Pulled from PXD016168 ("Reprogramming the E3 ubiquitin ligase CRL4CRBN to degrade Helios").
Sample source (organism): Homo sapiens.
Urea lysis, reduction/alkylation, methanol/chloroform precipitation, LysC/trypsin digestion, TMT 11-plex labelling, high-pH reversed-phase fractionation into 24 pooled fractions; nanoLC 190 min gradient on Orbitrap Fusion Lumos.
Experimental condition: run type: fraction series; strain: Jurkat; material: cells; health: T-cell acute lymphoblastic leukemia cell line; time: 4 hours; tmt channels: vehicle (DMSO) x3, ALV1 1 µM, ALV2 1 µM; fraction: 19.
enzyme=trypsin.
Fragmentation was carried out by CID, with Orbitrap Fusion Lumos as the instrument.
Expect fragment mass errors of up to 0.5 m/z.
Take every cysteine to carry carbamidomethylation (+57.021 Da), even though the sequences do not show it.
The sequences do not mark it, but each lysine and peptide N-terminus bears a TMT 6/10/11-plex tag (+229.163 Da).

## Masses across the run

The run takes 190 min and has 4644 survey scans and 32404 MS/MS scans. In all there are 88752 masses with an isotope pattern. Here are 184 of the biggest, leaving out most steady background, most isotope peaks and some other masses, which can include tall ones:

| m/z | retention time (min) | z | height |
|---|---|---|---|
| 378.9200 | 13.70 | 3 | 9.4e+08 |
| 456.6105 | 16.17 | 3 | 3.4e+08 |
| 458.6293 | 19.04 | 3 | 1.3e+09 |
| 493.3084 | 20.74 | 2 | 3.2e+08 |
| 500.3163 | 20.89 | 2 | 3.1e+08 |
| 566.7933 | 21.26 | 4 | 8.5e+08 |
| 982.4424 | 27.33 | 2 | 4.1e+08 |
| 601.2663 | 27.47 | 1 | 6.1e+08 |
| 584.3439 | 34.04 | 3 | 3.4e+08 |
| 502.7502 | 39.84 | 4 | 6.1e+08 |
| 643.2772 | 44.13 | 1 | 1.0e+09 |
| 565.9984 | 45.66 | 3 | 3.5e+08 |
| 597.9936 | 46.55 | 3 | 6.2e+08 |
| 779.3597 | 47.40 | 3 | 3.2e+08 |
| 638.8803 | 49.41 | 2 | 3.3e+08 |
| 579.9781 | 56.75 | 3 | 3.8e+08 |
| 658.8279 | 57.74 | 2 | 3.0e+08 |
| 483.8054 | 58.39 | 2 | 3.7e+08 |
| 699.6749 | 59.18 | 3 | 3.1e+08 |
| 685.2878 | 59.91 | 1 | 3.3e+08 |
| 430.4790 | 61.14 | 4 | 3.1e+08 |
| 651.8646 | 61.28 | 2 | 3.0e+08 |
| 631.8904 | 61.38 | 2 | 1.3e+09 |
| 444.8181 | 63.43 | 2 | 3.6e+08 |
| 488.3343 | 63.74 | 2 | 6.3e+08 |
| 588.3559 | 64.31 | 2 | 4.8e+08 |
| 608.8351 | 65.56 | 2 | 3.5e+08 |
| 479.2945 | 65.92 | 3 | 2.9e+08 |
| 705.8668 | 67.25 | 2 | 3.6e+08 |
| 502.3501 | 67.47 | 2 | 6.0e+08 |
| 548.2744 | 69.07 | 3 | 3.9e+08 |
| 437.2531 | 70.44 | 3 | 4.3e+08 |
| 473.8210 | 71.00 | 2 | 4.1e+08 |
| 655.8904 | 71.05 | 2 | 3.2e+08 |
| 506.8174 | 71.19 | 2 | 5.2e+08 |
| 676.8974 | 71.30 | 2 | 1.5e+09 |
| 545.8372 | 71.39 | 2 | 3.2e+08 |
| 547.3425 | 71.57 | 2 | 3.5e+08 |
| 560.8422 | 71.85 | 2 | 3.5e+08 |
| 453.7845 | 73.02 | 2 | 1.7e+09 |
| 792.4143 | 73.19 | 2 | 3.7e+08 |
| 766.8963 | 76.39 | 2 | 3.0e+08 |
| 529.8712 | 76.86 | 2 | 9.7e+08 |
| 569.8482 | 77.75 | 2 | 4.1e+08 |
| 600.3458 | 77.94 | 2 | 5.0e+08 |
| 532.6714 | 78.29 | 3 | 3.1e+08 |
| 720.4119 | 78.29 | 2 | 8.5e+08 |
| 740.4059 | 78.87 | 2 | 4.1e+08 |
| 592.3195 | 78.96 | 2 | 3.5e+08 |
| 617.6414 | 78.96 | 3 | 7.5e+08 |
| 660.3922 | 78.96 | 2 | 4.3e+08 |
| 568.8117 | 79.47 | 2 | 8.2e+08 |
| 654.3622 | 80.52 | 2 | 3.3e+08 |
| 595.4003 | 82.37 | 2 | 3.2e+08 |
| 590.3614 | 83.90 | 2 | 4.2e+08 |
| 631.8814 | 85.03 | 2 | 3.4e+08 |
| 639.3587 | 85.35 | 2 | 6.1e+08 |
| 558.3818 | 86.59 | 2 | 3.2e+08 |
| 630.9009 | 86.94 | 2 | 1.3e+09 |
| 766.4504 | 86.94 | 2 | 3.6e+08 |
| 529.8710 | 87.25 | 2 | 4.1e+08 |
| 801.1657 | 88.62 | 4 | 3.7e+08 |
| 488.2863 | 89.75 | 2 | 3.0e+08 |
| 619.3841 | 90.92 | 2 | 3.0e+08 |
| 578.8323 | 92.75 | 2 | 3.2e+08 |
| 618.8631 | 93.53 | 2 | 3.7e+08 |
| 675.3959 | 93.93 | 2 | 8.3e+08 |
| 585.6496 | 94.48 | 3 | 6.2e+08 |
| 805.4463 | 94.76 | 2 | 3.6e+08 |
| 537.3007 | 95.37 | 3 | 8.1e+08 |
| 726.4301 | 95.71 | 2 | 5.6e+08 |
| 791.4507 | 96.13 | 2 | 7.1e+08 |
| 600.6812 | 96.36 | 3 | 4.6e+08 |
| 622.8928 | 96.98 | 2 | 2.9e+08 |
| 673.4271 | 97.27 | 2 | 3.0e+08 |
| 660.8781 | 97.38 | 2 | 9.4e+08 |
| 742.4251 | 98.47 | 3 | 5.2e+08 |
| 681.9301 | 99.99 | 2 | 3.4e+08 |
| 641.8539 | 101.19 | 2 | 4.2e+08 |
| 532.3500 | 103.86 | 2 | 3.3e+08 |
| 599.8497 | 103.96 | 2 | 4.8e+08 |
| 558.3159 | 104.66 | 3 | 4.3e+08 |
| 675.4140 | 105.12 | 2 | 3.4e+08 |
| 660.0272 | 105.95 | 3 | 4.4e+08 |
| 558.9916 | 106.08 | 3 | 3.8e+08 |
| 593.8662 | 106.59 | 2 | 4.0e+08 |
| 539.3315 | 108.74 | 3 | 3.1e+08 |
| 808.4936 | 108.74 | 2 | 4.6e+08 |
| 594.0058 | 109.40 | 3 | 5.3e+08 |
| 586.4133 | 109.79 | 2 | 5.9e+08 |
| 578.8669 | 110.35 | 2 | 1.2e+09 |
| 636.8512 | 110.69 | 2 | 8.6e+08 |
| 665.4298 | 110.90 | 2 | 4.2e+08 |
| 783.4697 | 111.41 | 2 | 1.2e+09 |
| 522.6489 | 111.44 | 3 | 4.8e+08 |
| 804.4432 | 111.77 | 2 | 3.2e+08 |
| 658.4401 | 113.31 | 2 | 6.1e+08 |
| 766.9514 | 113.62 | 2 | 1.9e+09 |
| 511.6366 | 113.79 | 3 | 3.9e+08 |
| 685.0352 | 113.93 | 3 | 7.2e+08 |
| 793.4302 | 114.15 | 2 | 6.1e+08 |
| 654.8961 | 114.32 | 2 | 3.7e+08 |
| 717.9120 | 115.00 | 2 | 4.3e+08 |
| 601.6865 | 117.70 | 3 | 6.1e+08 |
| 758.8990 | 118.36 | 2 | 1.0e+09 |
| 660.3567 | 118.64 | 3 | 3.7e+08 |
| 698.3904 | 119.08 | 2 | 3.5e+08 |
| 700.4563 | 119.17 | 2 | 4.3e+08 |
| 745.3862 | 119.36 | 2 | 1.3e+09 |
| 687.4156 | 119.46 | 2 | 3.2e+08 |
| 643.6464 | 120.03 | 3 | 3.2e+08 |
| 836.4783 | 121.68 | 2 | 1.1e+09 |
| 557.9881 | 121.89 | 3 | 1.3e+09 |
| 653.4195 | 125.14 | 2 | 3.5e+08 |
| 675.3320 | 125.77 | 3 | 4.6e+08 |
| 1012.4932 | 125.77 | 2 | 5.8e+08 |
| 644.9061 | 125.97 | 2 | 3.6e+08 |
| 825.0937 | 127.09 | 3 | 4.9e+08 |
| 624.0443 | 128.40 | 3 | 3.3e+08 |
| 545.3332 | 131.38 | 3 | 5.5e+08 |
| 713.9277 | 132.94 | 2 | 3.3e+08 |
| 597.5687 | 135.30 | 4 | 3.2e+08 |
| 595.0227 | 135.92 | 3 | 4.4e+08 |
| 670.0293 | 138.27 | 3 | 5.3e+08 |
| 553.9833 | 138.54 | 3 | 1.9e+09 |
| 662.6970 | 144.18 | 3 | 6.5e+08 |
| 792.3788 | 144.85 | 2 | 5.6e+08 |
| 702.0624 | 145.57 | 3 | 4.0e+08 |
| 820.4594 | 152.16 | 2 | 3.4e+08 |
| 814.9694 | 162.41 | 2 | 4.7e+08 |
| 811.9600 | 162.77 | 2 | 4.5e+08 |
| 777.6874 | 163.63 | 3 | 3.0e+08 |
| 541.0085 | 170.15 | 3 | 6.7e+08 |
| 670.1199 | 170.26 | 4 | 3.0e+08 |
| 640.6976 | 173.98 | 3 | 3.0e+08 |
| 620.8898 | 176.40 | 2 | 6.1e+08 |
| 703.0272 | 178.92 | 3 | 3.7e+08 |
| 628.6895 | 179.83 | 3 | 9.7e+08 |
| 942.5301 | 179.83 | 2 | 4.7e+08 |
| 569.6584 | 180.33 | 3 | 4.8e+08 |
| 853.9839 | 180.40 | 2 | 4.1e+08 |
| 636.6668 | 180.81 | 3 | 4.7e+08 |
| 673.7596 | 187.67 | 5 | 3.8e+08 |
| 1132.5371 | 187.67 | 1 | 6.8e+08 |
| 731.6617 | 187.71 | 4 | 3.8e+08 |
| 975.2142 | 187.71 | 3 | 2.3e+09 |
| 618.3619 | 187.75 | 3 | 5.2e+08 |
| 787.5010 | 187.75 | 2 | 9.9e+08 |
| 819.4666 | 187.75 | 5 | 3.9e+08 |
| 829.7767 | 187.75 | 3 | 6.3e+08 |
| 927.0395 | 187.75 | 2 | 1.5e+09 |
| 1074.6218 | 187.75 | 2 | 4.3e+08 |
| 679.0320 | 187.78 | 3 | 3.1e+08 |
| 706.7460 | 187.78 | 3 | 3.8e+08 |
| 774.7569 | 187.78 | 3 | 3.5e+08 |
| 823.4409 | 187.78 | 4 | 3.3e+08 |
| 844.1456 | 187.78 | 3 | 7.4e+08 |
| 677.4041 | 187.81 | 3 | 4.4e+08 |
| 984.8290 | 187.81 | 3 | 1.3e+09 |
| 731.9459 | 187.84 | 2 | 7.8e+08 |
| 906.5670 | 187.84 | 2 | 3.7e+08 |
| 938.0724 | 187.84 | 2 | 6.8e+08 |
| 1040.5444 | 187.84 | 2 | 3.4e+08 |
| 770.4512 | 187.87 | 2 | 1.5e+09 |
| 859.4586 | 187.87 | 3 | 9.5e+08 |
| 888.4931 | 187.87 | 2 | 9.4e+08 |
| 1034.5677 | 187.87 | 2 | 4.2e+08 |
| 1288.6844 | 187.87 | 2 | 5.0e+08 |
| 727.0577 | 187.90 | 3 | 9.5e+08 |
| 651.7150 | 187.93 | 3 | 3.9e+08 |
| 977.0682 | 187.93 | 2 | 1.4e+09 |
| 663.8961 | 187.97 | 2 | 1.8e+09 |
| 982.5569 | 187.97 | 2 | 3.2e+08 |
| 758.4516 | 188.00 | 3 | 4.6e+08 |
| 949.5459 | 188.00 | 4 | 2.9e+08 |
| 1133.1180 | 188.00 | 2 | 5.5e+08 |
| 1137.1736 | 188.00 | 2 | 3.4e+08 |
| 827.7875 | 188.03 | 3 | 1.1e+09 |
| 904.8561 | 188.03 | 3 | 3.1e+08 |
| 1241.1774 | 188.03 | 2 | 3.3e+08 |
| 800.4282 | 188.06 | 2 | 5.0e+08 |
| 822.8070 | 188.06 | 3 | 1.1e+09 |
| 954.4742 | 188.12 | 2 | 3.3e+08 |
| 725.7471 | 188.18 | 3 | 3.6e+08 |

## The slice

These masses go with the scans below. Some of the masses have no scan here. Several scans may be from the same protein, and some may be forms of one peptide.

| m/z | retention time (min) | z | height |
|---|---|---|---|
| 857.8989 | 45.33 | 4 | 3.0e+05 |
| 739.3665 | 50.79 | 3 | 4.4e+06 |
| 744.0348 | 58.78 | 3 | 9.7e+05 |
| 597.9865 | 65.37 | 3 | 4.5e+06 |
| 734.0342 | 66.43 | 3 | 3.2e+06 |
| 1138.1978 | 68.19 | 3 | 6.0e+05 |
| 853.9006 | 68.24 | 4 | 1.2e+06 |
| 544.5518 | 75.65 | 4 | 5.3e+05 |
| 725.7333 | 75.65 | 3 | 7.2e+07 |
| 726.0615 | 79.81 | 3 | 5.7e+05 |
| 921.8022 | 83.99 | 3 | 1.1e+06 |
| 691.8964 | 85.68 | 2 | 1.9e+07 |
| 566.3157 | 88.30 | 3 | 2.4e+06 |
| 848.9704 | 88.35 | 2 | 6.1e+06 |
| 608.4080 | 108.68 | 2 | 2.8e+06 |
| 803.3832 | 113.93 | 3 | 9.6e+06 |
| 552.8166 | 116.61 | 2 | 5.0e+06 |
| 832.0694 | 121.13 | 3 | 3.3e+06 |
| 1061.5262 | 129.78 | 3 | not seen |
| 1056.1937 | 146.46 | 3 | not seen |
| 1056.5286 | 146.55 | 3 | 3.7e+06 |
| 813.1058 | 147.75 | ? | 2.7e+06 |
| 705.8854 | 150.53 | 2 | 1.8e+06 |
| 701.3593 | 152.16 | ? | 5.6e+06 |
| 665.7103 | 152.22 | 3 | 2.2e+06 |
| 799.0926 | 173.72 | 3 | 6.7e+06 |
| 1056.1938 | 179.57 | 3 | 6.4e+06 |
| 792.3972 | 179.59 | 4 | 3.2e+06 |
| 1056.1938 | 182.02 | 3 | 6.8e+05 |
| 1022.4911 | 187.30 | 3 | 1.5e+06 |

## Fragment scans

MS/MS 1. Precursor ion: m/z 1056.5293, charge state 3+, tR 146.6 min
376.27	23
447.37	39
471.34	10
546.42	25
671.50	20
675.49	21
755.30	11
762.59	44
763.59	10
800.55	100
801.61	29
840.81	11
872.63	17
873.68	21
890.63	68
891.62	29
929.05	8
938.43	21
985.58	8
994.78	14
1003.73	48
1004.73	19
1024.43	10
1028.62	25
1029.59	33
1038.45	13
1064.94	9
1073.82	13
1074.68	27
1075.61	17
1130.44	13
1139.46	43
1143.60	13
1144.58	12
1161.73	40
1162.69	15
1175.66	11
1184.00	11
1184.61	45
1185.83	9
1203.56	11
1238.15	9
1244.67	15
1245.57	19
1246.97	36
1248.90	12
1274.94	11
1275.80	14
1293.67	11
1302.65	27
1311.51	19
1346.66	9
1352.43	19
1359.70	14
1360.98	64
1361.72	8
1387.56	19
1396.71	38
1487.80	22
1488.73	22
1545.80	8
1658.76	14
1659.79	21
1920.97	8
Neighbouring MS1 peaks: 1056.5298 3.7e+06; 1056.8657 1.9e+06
Identified fragments:
b5 800.55
y6 890.63
b23^2 1360.98
y7 1003.73
y20^2 1184.61
y5 762.59
b19^2 1139.46
y9 1161.73
y2 447.37
b24^2 1396.71
b21^2 1246.97
b5 iso1 801.61
y6 iso1 891.62
b22-H2O^2 1302.65
y8 1074.68
y3 546.42
b7 1028.62
y1 376.27
b11 1487.80
b11 iso1 1488.73
b13 1659.79
b15-H2O^2 938.43
y4 675.49
b4 671.50
y7 iso1 1004.73
b23-H2O^2 1352.43
b22^2 1311.51
y8 iso1 1075.61
y6-H2O 872.63
b9 1244.67
y9 iso1 1162.69
b10 1359.70
b8 1143.60
b8 iso1 1144.58
y14^2 840.81
b20^2 1203.56
y12^2 755.30
y20-H2O^2 1175.66
y10 1274.94
y5 iso1 763.59
b2 471.34
b21-H2O^2 1238.15
y7-H2O 985.58
What it could be:
#1 QLAEEPMDTDQGN[Deamidated]SM[Oxidation]LSAIQSEVAK, probability 0.45
#2 QLAEEPMDTDQ[Deamidated]GNSM[Oxidation]LSAIQSEVAK, probability 0.25
#3 QLAEEPMDTDQGNSM[Oxidation]LSAIQSEVAK via the M+1 peak, probability 0.10
#4 QLAEEPMDTDQGNSM[Oxidation]LSAIQ[Deamidated]SEVAK, probability 0.05
The 1 Da shift has two readings: isotope or deamidation.

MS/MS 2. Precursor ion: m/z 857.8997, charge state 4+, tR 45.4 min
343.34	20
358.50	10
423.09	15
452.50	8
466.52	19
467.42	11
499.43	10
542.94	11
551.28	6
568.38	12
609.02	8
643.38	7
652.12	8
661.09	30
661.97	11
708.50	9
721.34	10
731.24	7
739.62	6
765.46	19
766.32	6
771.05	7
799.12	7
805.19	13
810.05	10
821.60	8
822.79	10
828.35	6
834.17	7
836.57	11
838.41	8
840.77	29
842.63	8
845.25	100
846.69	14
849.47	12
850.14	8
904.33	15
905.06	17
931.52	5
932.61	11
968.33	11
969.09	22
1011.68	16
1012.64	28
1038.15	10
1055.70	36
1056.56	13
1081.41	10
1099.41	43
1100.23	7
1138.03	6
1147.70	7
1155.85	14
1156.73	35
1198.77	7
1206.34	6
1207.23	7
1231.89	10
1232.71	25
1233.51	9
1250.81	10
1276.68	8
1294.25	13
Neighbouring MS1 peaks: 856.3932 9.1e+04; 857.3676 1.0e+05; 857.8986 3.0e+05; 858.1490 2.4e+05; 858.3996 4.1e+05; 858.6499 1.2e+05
Identified fragments:
b1 343.34
y19^2 1011.68
y17^2 904.33
y22^2 1155.85
y16^2 846.69
b3 568.38
y18^2 968.33
y14^2 721.34
b3-NH3 551.28
y23^2 1206.34
b6 931.52
What it could be:
#1 IPQM[Oxidation]ESSTNSSSQDYSTSQEPSVASSHGVR, probability 0.90

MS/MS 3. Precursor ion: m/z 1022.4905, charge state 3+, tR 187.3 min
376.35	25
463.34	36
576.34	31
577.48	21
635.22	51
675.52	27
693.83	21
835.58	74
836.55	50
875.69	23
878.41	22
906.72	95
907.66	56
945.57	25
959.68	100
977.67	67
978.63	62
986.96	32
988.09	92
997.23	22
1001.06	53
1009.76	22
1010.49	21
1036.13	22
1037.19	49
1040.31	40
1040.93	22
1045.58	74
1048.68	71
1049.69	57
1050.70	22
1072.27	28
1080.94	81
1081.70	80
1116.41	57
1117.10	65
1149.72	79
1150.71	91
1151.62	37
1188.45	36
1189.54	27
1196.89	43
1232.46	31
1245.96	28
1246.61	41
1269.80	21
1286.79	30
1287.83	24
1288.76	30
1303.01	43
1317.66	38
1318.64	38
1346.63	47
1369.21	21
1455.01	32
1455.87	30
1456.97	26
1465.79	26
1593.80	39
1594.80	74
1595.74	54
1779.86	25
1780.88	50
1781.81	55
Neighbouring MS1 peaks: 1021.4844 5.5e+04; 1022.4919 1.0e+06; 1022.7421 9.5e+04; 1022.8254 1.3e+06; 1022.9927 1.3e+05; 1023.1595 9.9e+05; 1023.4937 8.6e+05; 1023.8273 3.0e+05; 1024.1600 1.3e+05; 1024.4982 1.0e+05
Identified fragments:
y6 906.72
b17^2 1080.94
y9 1149.72
y5 835.58
y8 1048.68
y7 977.67
b18^2 1116.41
y8 iso1 1049.69
y6 iso1 907.66
y5 iso1 836.55
b12 1593.80
b10 iso1 1318.64
b10 1317.66
y2 463.34
b9 1188.45
y3 576.34
y10 1286.79
b20^2 1245.96
b9 iso1 1189.54
y4 675.52
b13 1779.86
y1 376.35
y10 iso1 1287.83
b15^2 1009.76
b16-H2O^2 1036.13
b7 878.41
y10-NH3 1269.80
What it could be:
#1 TSGEGGCFYEFEWHTAAACVLSK, probability 0.99

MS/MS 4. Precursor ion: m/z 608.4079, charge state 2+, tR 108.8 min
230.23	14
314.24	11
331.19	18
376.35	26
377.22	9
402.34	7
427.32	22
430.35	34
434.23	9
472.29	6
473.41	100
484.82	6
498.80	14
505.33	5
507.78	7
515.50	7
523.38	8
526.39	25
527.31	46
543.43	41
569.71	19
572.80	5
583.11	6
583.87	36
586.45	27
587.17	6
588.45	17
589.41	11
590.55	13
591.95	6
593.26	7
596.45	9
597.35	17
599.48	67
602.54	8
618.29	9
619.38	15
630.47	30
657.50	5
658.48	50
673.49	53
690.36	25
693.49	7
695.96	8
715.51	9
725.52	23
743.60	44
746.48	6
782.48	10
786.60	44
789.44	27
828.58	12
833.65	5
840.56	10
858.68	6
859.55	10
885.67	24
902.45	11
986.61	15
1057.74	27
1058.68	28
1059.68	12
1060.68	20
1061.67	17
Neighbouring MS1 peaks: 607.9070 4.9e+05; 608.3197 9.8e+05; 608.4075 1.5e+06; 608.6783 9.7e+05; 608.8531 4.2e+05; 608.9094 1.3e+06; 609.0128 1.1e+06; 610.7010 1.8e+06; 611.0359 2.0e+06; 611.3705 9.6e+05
Identified fragments:
y2 473.41
parent-H2O^2 599.48
y4 673.49
b5 743.60
y5 786.60
b3 543.43
b2 430.35
b4 630.47
y3 586.45
y1 376.35
y6 885.67
b5-H2O 725.52
b1 331.19
b6 840.56
y1 iso1 377.22
a5 715.51
a4 602.54
a2 402.34
a3 515.50
What it could be:
#1 TVISLPK, probability 0.99

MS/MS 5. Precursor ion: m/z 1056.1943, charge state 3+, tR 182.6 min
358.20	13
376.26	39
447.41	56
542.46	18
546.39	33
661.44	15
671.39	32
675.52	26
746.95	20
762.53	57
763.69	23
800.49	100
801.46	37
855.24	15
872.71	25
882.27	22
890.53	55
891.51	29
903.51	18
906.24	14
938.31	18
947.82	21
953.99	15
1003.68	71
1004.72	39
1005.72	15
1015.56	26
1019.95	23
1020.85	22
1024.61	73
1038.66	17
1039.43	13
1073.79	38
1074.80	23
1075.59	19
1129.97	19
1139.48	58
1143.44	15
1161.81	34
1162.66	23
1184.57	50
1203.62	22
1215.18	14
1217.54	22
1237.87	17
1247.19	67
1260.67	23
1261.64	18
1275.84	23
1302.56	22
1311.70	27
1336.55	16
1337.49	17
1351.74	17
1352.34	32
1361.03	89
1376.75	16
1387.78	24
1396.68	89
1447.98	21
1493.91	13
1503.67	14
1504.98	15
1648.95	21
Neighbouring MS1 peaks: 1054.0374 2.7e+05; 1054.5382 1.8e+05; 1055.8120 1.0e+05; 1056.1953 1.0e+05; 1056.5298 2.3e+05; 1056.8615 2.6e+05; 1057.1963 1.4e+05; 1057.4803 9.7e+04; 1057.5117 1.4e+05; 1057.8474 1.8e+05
Identified fragments:
b5 800.49
b23^2 1361.03
y7 1003.68
b19^2 1139.48
y5 762.53
y2 447.41
y6 890.53
y20^2 1184.57
y1 376.26
b18-H2O^2 1073.79
b5 iso1 801.46
y9 1161.81
y3 546.39
b4 671.39
y6 iso1 891.51
y4 675.52
y9 iso1 1162.66
y5 iso1 763.69
b9 1260.67
y12^2 746.95
b3 542.46
b9 iso1 1261.64
b21-H2O^2 1237.87
b23-H2O^2 1351.74
y16^2 953.99
b11 1503.67
b1 358.20
What it could be:
#1 QLAEEPM[Oxidation]DTDQGNSMLSAIQSEVAK, probability 0.85
#2 QLAEEPMDTDQGNSM[Oxidation]LSAIQSEVAK, probability 0.10
The doubt is over which residue is modified.

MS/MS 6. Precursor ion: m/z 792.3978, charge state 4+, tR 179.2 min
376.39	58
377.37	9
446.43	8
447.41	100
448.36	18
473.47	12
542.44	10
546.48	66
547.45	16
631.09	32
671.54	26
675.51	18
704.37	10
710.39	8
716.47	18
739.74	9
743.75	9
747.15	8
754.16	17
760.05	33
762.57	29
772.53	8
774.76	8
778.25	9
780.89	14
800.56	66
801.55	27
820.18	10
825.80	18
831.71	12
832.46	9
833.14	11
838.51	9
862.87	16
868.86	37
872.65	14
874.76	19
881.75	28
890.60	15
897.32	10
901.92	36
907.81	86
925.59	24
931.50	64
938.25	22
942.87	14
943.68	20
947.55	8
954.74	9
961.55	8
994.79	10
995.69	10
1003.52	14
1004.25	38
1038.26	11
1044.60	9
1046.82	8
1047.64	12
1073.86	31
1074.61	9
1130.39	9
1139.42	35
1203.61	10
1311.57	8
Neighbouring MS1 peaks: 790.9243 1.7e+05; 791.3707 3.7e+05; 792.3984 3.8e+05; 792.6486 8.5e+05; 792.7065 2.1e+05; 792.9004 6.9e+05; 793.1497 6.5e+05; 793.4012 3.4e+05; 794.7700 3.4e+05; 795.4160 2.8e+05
Same neutral mass as scan 5, in a different charge state, but 3 min earlier. Shared peaks include scan 5's b19^2, y1, y2, y3, y4, y5, y6 and y12^2.
Identified fragments:
y2 447.41
y3 546.48
b5 800.56
y1 376.39
b19^2 1139.42
b9^2 631.09
b18-H2O^2 1073.86
y5 762.57
b14^2 881.75
b5 iso1 801.55
b4 671.54
b15-H2O^2 938.25
y2 iso1 448.36
y4 675.51
y3 iso1 547.45
y6 890.60
b16^2 1003.52
b12^2 780.89
y6-H2O or b14-H2O^2 872.65
b17-H2O^2 1038.26
b16-H2O^2 994.79
b3 542.44
y14^2 832.46
b7 1044.60
y1 iso1 377.37
y12^2 747.15
What it could be:
#1 QLAEEPM[Oxidation]DTDQGNSMLSAIQSEVAK, probability 0.95

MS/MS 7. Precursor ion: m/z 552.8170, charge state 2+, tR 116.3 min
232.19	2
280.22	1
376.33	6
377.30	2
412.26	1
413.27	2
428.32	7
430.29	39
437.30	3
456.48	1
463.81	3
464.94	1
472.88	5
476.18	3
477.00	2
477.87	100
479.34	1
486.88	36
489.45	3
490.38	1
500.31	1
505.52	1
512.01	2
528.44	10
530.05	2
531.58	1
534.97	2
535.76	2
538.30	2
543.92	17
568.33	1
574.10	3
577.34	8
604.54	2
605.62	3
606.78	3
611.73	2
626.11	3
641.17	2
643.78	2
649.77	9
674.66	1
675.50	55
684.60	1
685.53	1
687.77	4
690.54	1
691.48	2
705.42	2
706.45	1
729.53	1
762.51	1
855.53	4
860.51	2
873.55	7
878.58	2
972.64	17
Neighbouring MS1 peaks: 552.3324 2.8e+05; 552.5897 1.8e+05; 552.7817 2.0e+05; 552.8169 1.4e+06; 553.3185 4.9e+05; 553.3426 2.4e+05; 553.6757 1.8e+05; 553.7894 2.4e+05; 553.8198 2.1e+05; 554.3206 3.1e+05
Identified fragments: nothing assigned
What it could be: unidentified

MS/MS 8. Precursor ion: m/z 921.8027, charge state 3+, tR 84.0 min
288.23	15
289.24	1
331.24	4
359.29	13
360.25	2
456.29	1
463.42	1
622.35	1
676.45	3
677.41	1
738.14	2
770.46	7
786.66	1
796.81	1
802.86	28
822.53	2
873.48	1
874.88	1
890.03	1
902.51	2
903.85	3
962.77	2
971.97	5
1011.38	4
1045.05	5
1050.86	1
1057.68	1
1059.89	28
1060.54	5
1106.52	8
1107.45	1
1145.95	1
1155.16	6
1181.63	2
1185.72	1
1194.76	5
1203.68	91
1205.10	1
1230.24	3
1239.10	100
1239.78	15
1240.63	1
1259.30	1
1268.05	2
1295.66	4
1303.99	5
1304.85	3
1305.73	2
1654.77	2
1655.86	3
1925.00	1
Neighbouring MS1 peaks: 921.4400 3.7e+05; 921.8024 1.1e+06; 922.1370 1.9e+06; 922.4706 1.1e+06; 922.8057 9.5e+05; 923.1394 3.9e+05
Identified fragments:
y24^3 802.86
y2 288.23
b1 359.29
y22^2 1106.52
y23^3 770.46
a1 331.24
y6 676.45
b6 822.53
b1 iso1 360.25
y6 iso1 677.41
b2 456.29
What it could be:
#1 EPPPTAPSSGWGPAGSRPESSVDLR, probability 0.90

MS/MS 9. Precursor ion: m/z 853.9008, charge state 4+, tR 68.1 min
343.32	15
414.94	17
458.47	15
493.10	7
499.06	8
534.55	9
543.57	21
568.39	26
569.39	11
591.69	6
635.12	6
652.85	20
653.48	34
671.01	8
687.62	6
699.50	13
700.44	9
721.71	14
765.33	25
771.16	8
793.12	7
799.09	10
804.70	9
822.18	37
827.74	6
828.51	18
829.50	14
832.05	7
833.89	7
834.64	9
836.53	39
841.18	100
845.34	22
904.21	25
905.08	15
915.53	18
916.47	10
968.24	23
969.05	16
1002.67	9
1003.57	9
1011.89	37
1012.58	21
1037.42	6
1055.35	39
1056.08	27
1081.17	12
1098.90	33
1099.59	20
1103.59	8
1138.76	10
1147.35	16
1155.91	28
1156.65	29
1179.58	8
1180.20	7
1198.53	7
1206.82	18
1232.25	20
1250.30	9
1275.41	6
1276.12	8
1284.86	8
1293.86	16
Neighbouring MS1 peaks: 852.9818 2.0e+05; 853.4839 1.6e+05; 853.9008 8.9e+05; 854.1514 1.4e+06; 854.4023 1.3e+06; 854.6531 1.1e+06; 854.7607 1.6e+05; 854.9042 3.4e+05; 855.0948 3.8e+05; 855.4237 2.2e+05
Relative to scan 2, the neutral mass is about 16.00 Da lighter. Shared peaks include scan 2's b1, b3, y17^2, y18^2, y19^2 and y22^2. Shifted by that mass: that scan's b6 to 915.53.
Identified fragments:
y20^2 1055.35
y19^2 1011.89
y21^2 1098.90
y22^2 1155.91
b3 568.39
y17^2 904.21
y18^2 968.24
b5 828.51
b6 915.53
b1 343.32
b4 699.50
b3 iso1 569.39
b6 iso1 916.47
b7 or y19-H2O^2 1002.67
y23^3 804.70
y13^2 671.01
y10^2 499.06
b8 1103.59
What it could be:
#1 IPQMESSTNSSSQDYSTSQEPSVASSHGVR, probability 0.99

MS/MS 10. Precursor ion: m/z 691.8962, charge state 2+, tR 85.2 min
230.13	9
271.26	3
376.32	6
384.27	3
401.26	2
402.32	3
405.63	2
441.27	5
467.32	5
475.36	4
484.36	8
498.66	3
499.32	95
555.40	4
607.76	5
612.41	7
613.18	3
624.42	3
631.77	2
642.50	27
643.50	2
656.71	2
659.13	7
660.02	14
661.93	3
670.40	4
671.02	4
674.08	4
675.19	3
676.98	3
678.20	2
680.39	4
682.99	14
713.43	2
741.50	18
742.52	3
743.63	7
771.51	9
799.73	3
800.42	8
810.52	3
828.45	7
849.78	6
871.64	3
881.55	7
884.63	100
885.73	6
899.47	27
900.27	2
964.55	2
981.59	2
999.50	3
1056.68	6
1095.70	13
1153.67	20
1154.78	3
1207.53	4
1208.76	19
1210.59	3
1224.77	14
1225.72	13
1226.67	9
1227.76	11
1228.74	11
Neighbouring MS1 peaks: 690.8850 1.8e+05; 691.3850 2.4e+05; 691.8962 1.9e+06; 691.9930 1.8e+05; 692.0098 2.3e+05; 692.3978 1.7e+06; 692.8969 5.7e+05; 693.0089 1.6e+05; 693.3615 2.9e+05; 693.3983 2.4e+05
Identified fragments:
y8 884.63
b3 499.32
b7 899.47
y6 642.50
b10 1208.76
b5 741.50
parent-H2O^2 682.99
b9 1095.70
y7 771.51
y4 484.36
b6 828.45
b4 612.41
b7-H2O 881.55
y10 1056.68
y8 iso1 885.73
y4-NH3 467.32
y5 555.40
b6-H2O 810.52
y2-NH3 271.26
b5 iso1 742.52
b2 384.27
y6-H2O 624.42
a5 713.43
y6 iso1 643.50
y9-H2O 981.59
b7 iso1 900.27
What it could be:
#1 PGDLESAPVLR, probability 0.99

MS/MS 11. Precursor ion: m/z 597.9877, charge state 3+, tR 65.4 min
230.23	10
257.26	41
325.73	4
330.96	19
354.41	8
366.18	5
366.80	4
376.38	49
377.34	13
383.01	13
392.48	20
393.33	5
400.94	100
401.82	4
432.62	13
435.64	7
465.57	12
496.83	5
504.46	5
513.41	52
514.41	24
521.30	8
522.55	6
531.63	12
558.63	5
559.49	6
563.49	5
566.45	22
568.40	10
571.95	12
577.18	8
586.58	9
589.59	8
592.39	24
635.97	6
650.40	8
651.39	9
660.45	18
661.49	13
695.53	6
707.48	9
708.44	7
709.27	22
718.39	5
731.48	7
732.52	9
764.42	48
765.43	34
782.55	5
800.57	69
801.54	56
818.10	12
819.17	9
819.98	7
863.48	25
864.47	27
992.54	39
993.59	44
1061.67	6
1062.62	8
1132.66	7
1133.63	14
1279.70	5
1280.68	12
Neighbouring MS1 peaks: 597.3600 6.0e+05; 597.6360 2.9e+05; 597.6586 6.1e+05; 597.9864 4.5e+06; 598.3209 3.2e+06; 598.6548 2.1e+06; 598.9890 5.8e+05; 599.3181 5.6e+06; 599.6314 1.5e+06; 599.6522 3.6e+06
Identified fragments:
y5^2 400.94
y5 800.57
y2 513.41
y1 376.38
b5 764.42
y2^2 257.26
b7 992.54
b6 863.48
y2 iso1 514.41
parent-H2O^3 592.39
b11^2 709.27
y3^2 330.96
y3 660.45
b6^2 432.62
y1 iso1 377.34
y9^2 571.95
y6^2 465.57
b8^2 531.63
b4 707.48
b3 650.40
b2 521.30
y4 731.48
b9 1132.66
b8 1061.67
b1 393.33
b10 1279.70
y5-H2O 782.55
y4^2 366.18
b7^2 496.83
What it could be:
#1 YQEGGVES[Dehydrated]AFHK, probability 0.90

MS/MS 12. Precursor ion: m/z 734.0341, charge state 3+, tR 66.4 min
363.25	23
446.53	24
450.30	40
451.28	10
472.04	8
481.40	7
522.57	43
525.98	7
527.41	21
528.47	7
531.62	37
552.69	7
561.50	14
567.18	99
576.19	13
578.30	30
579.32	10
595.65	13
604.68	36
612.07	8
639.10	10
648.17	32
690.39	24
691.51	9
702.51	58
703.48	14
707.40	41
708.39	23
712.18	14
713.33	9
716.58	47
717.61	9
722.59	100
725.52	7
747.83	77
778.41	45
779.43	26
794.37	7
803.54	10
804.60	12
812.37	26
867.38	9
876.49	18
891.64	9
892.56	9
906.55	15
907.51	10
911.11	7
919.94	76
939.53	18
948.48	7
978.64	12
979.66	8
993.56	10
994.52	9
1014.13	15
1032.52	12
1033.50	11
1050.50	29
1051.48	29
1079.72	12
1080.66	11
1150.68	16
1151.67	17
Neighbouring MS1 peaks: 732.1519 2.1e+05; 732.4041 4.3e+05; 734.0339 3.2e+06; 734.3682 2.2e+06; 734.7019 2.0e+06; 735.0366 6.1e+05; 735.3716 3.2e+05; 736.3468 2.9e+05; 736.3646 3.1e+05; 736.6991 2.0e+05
Identified fragments:
b13^2 747.83
b16^2 919.94
y7 778.41
y6 707.40
y4 450.30
b10^2 604.68
b11^2 648.17
y5 578.30
y10 1050.50
y7 iso1 779.43
y6 iso1 708.39
y3 363.25
b3 527.41
b9 1150.68
y8 906.55
y11^2 561.50
b12^2 712.18
b9^2 576.19
b7 978.64
b5 804.60
b8 1079.72
y10-H2O 1032.52
y9 993.56
y8 iso1 907.51
b11-H2O^2 639.10
y5 iso1 579.32
y4 iso1 451.28
b6 891.64
b7 iso1 979.66
y12^2 612.07
b3 iso1 528.47
y10^2 525.98
What it could be:
#1 ALIYNSSTAGSQAEQSGMR, probability 0.99

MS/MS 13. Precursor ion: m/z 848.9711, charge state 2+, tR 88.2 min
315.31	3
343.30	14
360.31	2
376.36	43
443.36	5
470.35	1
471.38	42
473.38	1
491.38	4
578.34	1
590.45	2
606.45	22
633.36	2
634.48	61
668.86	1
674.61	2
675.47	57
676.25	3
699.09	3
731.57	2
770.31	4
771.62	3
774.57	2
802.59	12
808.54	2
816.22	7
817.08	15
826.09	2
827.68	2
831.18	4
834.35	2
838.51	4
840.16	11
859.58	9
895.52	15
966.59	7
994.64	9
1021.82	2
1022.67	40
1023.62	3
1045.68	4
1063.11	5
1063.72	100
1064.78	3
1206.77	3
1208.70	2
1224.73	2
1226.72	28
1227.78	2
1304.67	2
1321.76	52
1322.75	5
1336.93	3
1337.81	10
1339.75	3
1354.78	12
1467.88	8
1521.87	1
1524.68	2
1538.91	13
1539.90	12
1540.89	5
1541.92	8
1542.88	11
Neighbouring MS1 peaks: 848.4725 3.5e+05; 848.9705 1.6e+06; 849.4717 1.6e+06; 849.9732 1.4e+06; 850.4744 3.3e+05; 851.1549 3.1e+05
Identified fragments:
y8 1063.72
b3 634.48
y4 675.47
b10 1321.76
y1 376.36
b2 471.38
b7 1022.67
y9 1226.72
a3 606.45
y6 895.52
b1 343.30
y10 1354.78
b5 802.59
parent-H2O^2 840.16
y10-NH3 1337.81
b6 859.58
a7 994.64
y7 966.59
a2 443.36
b10 iso1 1322.75
y8-H2O 1045.68
y5 838.51
y2 491.38
b9 1206.77
a1 315.31
y8 iso1 1064.78
b7 iso1 1023.62
a5 774.57
y9 iso1 1227.78
y9-H2O 1208.70
y2-H2O 473.38
y3 578.34
What it could be:
#1 LQYPAGYPSDK, probability 0.99

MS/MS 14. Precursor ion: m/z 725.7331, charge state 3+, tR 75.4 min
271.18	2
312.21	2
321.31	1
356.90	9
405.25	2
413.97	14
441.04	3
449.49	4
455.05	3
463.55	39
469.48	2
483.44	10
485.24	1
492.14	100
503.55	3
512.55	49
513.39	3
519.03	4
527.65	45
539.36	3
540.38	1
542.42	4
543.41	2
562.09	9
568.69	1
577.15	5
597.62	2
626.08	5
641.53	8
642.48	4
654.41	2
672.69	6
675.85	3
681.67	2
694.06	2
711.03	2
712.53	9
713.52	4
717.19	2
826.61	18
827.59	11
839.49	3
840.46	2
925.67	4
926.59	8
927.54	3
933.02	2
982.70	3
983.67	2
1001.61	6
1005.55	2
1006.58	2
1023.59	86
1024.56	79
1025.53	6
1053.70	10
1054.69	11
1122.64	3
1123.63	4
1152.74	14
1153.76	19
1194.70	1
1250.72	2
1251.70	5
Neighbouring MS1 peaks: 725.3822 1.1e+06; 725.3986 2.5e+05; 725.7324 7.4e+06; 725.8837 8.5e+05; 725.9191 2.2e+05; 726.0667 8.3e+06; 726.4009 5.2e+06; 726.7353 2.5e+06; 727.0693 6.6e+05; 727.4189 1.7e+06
Identified fragments:
b8^2 492.14
y9 1023.59
y9^2 512.55
b9^2 527.65
b7^2 463.55
b6 826.61
b6^2 413.97
b10 1152.74
b6 iso1 827.59
b9 1053.70
b5^2 356.90
y10^2 562.09
b5 712.53
b4 641.53
y8 926.59
b10^2 577.15
b5 iso1 713.52
b3 542.42
b7 925.67
b4 iso1 642.48
y4 539.36
y10 1122.64
y8 iso1 927.54
y7 839.49
b8 982.70
y9-NH3 1006.58
y12 1250.72
b3 iso1 543.41
y7 iso1 840.46
y2 312.21
b8 iso1 983.67
y5 654.41
y4 iso1 540.38
What it could be:
#1 VVNVANVGAVPSGQDNIHR, probability 0.99

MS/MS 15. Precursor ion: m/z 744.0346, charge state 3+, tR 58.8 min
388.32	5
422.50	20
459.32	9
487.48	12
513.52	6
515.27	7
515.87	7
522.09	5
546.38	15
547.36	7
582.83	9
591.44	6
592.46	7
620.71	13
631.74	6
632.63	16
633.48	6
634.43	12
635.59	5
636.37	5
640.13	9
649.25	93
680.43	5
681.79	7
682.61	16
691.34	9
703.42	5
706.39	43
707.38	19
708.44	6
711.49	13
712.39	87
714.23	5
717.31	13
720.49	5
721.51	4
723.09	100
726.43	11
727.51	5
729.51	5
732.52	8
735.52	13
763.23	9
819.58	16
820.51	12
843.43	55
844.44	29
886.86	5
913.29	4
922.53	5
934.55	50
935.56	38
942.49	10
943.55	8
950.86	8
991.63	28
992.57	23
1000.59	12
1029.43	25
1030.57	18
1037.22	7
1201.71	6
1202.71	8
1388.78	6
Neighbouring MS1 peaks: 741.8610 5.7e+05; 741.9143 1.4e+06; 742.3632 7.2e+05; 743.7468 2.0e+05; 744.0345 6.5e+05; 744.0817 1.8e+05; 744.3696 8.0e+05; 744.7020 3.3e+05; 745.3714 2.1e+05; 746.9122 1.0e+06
Identified fragments:
y13^2 649.25
y8 843.43
b6 934.55
y7 706.39
y8 iso1 844.44
b7 991.63
y10 1029.43
y8^2 422.50
y7 iso1 707.38
y10 iso1 1030.57
b5 819.58
y6 546.38
y12^2 620.71
b3 634.43
y9 942.49
b4 691.34
b12^2 763.23
y13-H2O^2 640.13
y5 459.32
y6 iso1 547.36
y10^2 515.27
b9-H2O^2 592.46
b9 1201.71
b3 iso1 635.59
y4 388.32
What it could be:
#1 EQFGQDGPISVHCSAGVGR, probability 0.99

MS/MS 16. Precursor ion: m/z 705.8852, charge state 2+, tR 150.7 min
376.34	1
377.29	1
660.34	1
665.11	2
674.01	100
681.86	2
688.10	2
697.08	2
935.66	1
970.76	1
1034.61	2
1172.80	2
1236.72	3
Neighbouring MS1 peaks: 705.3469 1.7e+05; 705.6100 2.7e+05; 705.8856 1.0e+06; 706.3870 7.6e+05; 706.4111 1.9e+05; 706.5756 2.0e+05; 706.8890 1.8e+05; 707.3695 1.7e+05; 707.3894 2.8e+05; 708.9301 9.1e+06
Identified fragments:
b9 1236.72
parent-H2O^2 697.08
b6 935.66
What it could be:
#1 FNLM[Oxidation]AIVSDR, probability 0.90

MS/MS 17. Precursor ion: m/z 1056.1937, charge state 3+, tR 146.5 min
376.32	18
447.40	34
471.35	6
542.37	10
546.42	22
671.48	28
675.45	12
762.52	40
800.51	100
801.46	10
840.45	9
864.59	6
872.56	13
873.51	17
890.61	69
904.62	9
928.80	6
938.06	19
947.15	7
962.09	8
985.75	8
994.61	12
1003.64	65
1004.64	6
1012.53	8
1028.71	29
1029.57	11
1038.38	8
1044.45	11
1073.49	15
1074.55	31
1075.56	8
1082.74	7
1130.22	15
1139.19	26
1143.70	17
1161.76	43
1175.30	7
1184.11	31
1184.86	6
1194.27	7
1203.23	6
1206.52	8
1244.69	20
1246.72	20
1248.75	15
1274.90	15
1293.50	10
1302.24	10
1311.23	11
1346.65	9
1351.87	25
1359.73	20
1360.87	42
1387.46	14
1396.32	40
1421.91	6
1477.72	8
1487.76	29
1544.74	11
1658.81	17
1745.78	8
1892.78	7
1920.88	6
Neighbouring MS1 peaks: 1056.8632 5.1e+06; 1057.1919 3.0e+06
The same precursor as scan 5, but 36 min earlier. A modification may sit on another residue here, which would move the fragments between the two sites. Recurring here: that scan's y2, y3, y4, y5, y6, y7, y9 and y20^2.
Identified fragments:
b5 800.51
y6 890.61
y7 1003.64
y9 1161.76
b23^2 1360.87
y5 762.52
b24^2 1396.32
y2 447.40
y20^2 1184.11
y8 1074.55
b7 1028.71
b11 1487.76
b4 671.48
b19^2 1139.19
b23-H2O^2 1351.87
y3 546.42
b9 1244.69
b10 1359.73
b21^2 1246.72
b15-H2O^2 938.06
y1 376.32
b8 or y9-H2O 1143.70
b13 1658.81
b14^2 873.51
b19-H2O^2 1130.22
b18-H2O^2 1073.49
y10 1274.90
y21^2 1248.75
b24-H2O^2 1387.46
y6-H2O 872.56
b16-H2O^2 994.61
y4 675.45
b7 iso1 1029.57
b12 1544.74
b22^2 1311.23
b5 iso1 801.46
b3 542.37
b22-H2O^2 1302.24
y14^2 840.45
y15^2 904.62
y17^2 1012.53
y7-H2O 985.75
b14 1745.78
y8 iso1 1075.56
y16^2 962.09
b20-H2O^2 1194.27
b15^2 947.15
b18^2 1082.74
y20-H2O^2 1175.30
b15 1892.78
b20^2 1203.23
b14-H2O^2 864.59
b2 471.35
y11 1421.91
y7 iso1 1004.64
What it could be:
#1 QLAEEPMDTDQGNSM[Oxidation]LSAIQSEVAK, probability 0.98

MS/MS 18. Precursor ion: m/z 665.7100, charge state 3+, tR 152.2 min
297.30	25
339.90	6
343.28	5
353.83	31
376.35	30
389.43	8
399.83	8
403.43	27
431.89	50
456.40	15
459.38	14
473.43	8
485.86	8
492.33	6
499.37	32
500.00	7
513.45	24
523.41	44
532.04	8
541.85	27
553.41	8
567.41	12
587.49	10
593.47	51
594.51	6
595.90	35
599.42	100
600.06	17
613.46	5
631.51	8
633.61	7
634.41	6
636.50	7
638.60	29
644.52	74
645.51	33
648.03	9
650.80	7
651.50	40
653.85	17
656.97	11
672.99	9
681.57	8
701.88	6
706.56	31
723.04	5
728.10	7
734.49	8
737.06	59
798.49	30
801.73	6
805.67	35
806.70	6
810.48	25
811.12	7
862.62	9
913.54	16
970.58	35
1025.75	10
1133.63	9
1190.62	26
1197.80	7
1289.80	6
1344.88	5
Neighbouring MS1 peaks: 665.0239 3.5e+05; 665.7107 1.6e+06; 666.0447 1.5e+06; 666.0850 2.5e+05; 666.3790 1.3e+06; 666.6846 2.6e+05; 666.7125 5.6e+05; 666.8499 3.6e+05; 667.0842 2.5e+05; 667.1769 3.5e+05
Identified fragments:
b9^2 599.42
b11^2 737.06
b3 593.47
b6^2 431.89
y2 523.41
y3 651.50
b5 805.67
y8^2 595.90
y6 970.58
b4^2 353.83
b4 706.56
y4 798.49
y1 376.35
b8^2 541.85
b5^2 403.43
y8 1190.62
b12^2 810.48
b3^2 297.30
b7^2 513.45
y5 913.54
b2 456.40
y7^2 567.41
b7 1025.75
b6 862.62
y7 1133.63
b10^2 672.99
y4^2 399.83
y6^2 485.86
b9 1197.80
y9-H2O^2 636.50
b11-H2O^2 728.10
b5 iso1 806.70
y10^2 701.88
y9 1289.80
b3 iso1 594.51
b10 1344.88
b1 343.28
What it could be:
#1 LLHIVGYGDFQM[Oxidation]K, probability 0.99

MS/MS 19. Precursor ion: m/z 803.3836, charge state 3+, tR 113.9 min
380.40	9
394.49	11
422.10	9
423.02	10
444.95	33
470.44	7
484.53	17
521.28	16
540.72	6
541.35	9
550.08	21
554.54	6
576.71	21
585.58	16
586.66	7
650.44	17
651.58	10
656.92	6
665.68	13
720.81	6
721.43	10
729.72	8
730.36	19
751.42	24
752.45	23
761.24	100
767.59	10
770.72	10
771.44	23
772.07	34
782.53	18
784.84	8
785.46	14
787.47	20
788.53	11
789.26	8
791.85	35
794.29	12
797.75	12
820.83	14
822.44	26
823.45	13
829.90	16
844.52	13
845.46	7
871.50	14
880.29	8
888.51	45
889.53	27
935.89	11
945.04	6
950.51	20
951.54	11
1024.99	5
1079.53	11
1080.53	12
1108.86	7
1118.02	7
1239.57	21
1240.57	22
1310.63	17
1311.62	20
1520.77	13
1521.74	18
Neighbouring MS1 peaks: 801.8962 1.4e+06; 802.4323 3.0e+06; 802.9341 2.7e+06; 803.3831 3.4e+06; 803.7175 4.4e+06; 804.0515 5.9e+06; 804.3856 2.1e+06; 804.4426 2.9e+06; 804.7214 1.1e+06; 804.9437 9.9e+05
Identified fragments:
y13^2 761.24
b5 888.51
b5^2 444.95
b5 iso1 889.53
y7 822.44
y6 751.42
y10 1239.57
b7^2 550.08
y8 950.51
b4 787.47
y11 1310.63
b3 or y5 650.44
b8^2 585.58
y4 521.28
b12^2 829.90
b9^2 665.68
y13 1520.77
y7 iso1 823.45
b11^2 794.29
parent-H2O^3 797.75
y9 1079.53
y8 iso1 951.54
b4^2 394.49
b4 iso1 788.53
b13^2 or y15^2 880.29
b11-H2O^2 784.84
b10-H2O^2 720.81
What it could be:
#1 FSWHTPLACEQATECSVR, probability 0.99

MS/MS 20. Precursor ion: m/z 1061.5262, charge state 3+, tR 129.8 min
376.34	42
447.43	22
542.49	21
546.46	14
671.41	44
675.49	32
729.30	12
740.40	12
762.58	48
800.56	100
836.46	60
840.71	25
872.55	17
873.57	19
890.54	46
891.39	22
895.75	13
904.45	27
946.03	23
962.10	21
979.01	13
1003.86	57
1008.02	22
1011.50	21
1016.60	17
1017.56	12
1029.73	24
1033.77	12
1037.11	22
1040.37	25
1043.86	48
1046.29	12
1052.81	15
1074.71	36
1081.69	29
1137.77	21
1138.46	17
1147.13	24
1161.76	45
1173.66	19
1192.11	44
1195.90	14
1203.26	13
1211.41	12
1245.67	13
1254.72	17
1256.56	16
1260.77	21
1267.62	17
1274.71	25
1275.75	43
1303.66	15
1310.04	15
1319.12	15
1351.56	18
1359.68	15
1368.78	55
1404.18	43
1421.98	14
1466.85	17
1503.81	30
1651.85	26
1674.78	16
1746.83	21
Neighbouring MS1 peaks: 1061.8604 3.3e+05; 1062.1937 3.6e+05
Relative to scan 6, this peptide measures about 15.99 Da heavier. Shared peaks include that scan's b4, b5, y1, y2, y3, y4, y5 and y6. Moved by the same mass, divided by the ion's charge: that scan's b16^2 to 1011.50, b19^2 to 1147.13, y14^2 to 840.71.
Identified fragments:
b5 800.56
y7 1003.86
b23^2 1368.78
y5 762.58
y6 890.54
y9 1161.76
y20^2 1192.11
b4 671.41
b24^2 1404.18
y1 376.34
y8 1074.71
y4 675.49
b11 1503.81
b18-H2O^2 1081.69
y15^2 904.45
y14^2 840.71
y10 1274.71
b19^2 1147.13
b15-H2O^2 946.03
y2 447.43
y6 iso1 891.39
y16^2 962.10
b9 1260.77
b16^2 1011.50
b3 542.49
y6-NH3 873.57
b21^2 1254.72
a7 1016.60
y6-H2O or b14-H2O^2 872.55
y21^2 1256.56
b13 1674.78
b23-H2O^2 1359.68
b22^2 1319.12
y11 1421.98
y3 546.46
y15-H2O^2 895.75
b21-H2O^2 1245.67
b17-H2O^2 1046.29
b20^2 1211.41
What it could be:
#1 QLAEEPM[Oxidation]DTDQGNSM[Oxidation]LSAIQSEVAK, probability 0.99

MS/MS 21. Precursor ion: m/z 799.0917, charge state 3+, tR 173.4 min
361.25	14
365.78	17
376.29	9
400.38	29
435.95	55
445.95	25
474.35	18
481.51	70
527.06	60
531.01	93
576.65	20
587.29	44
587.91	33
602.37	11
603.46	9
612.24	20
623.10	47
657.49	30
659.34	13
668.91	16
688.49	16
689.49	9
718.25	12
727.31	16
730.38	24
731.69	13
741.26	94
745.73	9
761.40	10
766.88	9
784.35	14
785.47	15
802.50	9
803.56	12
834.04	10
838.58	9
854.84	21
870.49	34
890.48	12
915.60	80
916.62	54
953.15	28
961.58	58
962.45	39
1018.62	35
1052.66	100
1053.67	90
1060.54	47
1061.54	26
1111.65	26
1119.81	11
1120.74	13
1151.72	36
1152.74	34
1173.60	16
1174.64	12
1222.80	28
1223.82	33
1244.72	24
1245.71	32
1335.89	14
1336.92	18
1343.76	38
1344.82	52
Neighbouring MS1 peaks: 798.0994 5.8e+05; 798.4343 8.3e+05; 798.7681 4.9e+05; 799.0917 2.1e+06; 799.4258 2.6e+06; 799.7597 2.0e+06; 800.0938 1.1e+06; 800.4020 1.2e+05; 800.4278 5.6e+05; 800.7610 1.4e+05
Identified fragments:
y9 1052.66
b12^2 741.26
y8 915.60
y9^2 527.06
y8 iso1 916.62
b10^2 623.10
b8 1060.54
y5 587.29
b11 1343.76
y10 1151.72
y11 1222.80
b8 iso1 1061.54
b6^2 or y12^3 445.95
b10 1244.72
b5 730.38
b14^2 854.84
y10^2 576.65
y11^2 612.24
y4 or b2 474.35
y6 688.49
b9 1173.60
y7-NH3 785.47
y3 361.25
y12 1335.89
b4 659.34
b9 iso1 1174.64
y13^2 718.25
b6 890.48
b3 602.37
y6 iso1 689.49
y7 802.50
What it could be:
#1 DEQGACAVLAVHLNTLLGER, probability 0.99

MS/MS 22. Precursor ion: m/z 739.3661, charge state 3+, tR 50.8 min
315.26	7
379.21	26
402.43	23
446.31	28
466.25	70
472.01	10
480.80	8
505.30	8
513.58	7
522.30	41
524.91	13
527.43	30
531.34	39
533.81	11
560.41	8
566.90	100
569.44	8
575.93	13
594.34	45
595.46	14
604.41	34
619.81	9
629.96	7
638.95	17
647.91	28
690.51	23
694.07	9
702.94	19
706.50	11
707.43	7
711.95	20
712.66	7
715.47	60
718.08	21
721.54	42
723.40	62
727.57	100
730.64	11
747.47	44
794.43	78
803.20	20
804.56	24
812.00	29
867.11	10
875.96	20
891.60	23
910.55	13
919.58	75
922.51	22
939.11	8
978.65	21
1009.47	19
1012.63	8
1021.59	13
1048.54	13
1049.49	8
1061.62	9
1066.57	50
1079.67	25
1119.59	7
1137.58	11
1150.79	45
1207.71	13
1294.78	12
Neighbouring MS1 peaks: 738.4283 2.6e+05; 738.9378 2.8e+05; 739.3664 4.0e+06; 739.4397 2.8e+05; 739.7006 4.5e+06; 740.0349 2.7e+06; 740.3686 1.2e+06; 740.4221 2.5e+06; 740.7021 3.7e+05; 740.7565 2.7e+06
Against scan 12, this peptide measures about 16.00 Da heavier. Recurring here: scan 12's b8, b9, b9^2, b10^2, b11^2, b12^2, b13^2 and b16^2. Shifted by that mass: scan 12's y3 to 379.21, y4 to 466.25, y5 to 594.34, y6 to 723.40, y7 to 794.43.
Identified fragments:
b9-H2O^2 566.90
y7 794.43
b16^2 919.58
y4 466.25
y6 723.40
y10 1066.57
y5 594.34
b9 1150.79
b13^2 747.47
b10^2 604.41
b3 527.43
b14^2 812.00
b11^2 647.91
y3 379.21
b8 1079.67
b5 804.56
b4 690.51
b6 891.60
y8 922.51
b7 978.65
b15^2 875.96
b14-H2O^2 803.20
b12^2 711.95
y9 1009.47
b12-H2O^2 702.94
b11-H2O^2 638.95
y5 iso1 595.46
b10 1207.71
y10-H2O 1048.54
y10-H2O^2 524.91
b9^2 575.93
b18^2 1021.59
b16-H2O^2 910.55
b11 1294.78
y11 1137.58
y10^2 533.81
b15-H2O^2 867.11
y12^2 619.81
b8-H2O 1061.62
y11^2 569.44
y9^2 505.30
y10-H2O iso1 1049.49
y11-H2O^2 560.41
b18-H2O^2 1012.63
b17-H2O^2 939.11
y11-H2O 1119.59
What it could be:
#1 ALIYNSSTAGSQAEQSGM[Oxidation]R, probability 0.99

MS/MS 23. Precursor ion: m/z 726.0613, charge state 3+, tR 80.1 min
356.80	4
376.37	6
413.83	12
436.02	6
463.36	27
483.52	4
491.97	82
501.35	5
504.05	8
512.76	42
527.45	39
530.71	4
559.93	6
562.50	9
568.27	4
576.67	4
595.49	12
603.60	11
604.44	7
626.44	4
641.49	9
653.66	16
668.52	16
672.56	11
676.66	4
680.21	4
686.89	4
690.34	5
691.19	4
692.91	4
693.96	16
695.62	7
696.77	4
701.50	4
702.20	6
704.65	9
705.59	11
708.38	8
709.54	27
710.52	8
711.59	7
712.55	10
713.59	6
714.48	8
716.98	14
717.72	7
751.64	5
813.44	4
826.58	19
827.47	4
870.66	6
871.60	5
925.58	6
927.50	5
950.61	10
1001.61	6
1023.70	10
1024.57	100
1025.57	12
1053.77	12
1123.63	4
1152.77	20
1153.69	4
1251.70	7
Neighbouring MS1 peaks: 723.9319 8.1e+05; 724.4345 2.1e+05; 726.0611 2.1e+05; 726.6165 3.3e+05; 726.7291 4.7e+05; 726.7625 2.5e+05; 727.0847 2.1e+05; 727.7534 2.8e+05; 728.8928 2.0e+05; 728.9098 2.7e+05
Relative to scan 14, the neutral mass is about 0.98 Da heavier. Shared peaks include that scan's b6^2, b7, b7^2, b8^2, b9, b9^2, b10 and y10^2.
Identified fragments:
y9 1024.57
b8^2 491.97
y9^2 or y15^3 512.76
b9^2 527.45
b7^2 463.36
b10 1152.77
b6 826.58
b9 1053.77
b6^2 413.83
y9 iso1 1025.57
b5 712.55
y10^2 562.50
b4 641.49
y9-H2O^2 504.05
y12 1251.70
b5 iso1 713.59
b18^2 1001.61
b7 925.58
y8 927.50
y12^2 626.44
b10 iso1 1153.69
y10 1123.63
b6 iso1 827.47
What it could be:
#1 VVNVANVGAVPSGQDN[Deamidated]IHR, probability 0.65
#2 VVNVANVGAVPSGQ[Deamidated]DNIHR, probability 0.25
The doubt is over which residue is modified.

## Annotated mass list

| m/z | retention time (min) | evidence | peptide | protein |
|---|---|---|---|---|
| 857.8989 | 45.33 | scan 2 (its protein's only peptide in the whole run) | IPQM[Oxidation]ESSTNSSSQDYSTSQEPSVASSHGVR | USP28 (rests on one peptide) |
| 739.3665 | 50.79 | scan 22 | ALIYNSSTAGSQAEQSGM[Oxidation]R | PLEKHA7 |
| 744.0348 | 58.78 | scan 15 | EQFGQDGPISVHCSAGVGR | PTPRD (or a close relative) |
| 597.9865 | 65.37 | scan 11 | YQEGGVES[Dehydrated]AFHK | CAPG |
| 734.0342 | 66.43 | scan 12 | ALIYNSSTAGSQAEQSGMR | PLEKHA7 |
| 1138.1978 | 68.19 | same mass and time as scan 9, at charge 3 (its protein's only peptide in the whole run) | IPQMESSTNSSSQDYSTSQEPSVASSHGVR | USP28 (rests on one peptide) |
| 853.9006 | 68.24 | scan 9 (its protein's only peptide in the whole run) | IPQMESSTNSSSQDYSTSQEPSVASSHGVR | USP28 (rests on one peptide) |
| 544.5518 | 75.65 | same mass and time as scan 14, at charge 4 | VVNVANVGAVPSGQDNIHR | AP3B1 |
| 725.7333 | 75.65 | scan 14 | VVNVANVGAVPSGQDNIHR | AP3B1 |
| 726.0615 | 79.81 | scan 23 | VVNVANVGAVPSGQDN[Deamidated]IHR (site uncertain) | AP3B1 |
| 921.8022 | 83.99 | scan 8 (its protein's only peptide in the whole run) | EPPPTAPSSGWGPAGSRPESSVDLR | ARHGAP9 (rests on one peptide) |
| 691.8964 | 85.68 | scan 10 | PGDLESAPVLR | IGF2R |
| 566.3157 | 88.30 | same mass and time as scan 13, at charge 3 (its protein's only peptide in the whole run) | LQYPAGYPSDK | UHRF2 (rests on one peptide) |
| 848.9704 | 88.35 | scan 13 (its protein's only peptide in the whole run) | LQYPAGYPSDK | UHRF2 (rests on one peptide) |
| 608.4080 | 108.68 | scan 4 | TVISLPK | ZFC3H1 |
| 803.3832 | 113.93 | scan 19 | FSWHTPLACEQATECSVR | IGF2R |
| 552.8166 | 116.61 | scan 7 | unassigned | - |
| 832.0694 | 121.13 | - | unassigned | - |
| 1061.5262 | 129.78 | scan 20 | QLAEEPM[Oxidation]DTDQGNSM[Oxidation]LSAIQSEVAK | a variant or close relative of UCHL5 |
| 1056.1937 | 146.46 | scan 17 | QLAEEPMDTDQGNSM[Oxidation]LSAIQSEVAK | a variant or close relative of UCHL5 |
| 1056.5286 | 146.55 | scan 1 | QLAEEPMDTDQGN[Deamidated]SM[Oxidation]LSAIQSEVAK (uncertain) | a variant or close relative of UCHL5 |
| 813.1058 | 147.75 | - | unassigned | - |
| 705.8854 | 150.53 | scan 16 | FNLM[Oxidation]AIVSDR | UCHL5 |
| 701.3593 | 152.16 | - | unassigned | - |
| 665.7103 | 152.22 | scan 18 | LLHIVGYGDFQM[Oxidation]K | TSR1 |
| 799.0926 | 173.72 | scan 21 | DEQGACAVLAVHLNTLLGER | CAPG |
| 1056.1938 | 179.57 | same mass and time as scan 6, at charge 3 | QLAEEPM[Oxidation]DTDQGNSMLSAIQSEVAK | a variant or close relative of UCHL5 |
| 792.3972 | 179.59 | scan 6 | QLAEEPM[Oxidation]DTDQGNSMLSAIQSEVAK | a variant or close relative of UCHL5 |
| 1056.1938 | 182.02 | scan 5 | QLAEEPM[Oxidation]DTDQGNSMLSAIQSEVAK (site uncertain) | a variant or close relative of UCHL5 |
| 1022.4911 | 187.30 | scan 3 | TSGEGGCFYEFEWHTAAACVLSK | IGF2R |

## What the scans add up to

- Scans 1, 5, 6, 16, 17 and 20: 2 peptides of Ubiquitin carboxyl-terminal hydrolase isozyme L5 (UCHL5, Q9Y5K5) or of its close relatives.
- Scans 3, 10 and 19: 3 peptides of Cation-independent mannose-6-phosphate receptor (IGF2R, P11717). These scans cover residues 588-621 and 1638-1655 of its 2491 residues.
- Scans 11 and 21: 2 peptides of Macrophage-capping protein (CAPG, P40121). These scans cover residues 72-91 and 116-127 of its 348 residues.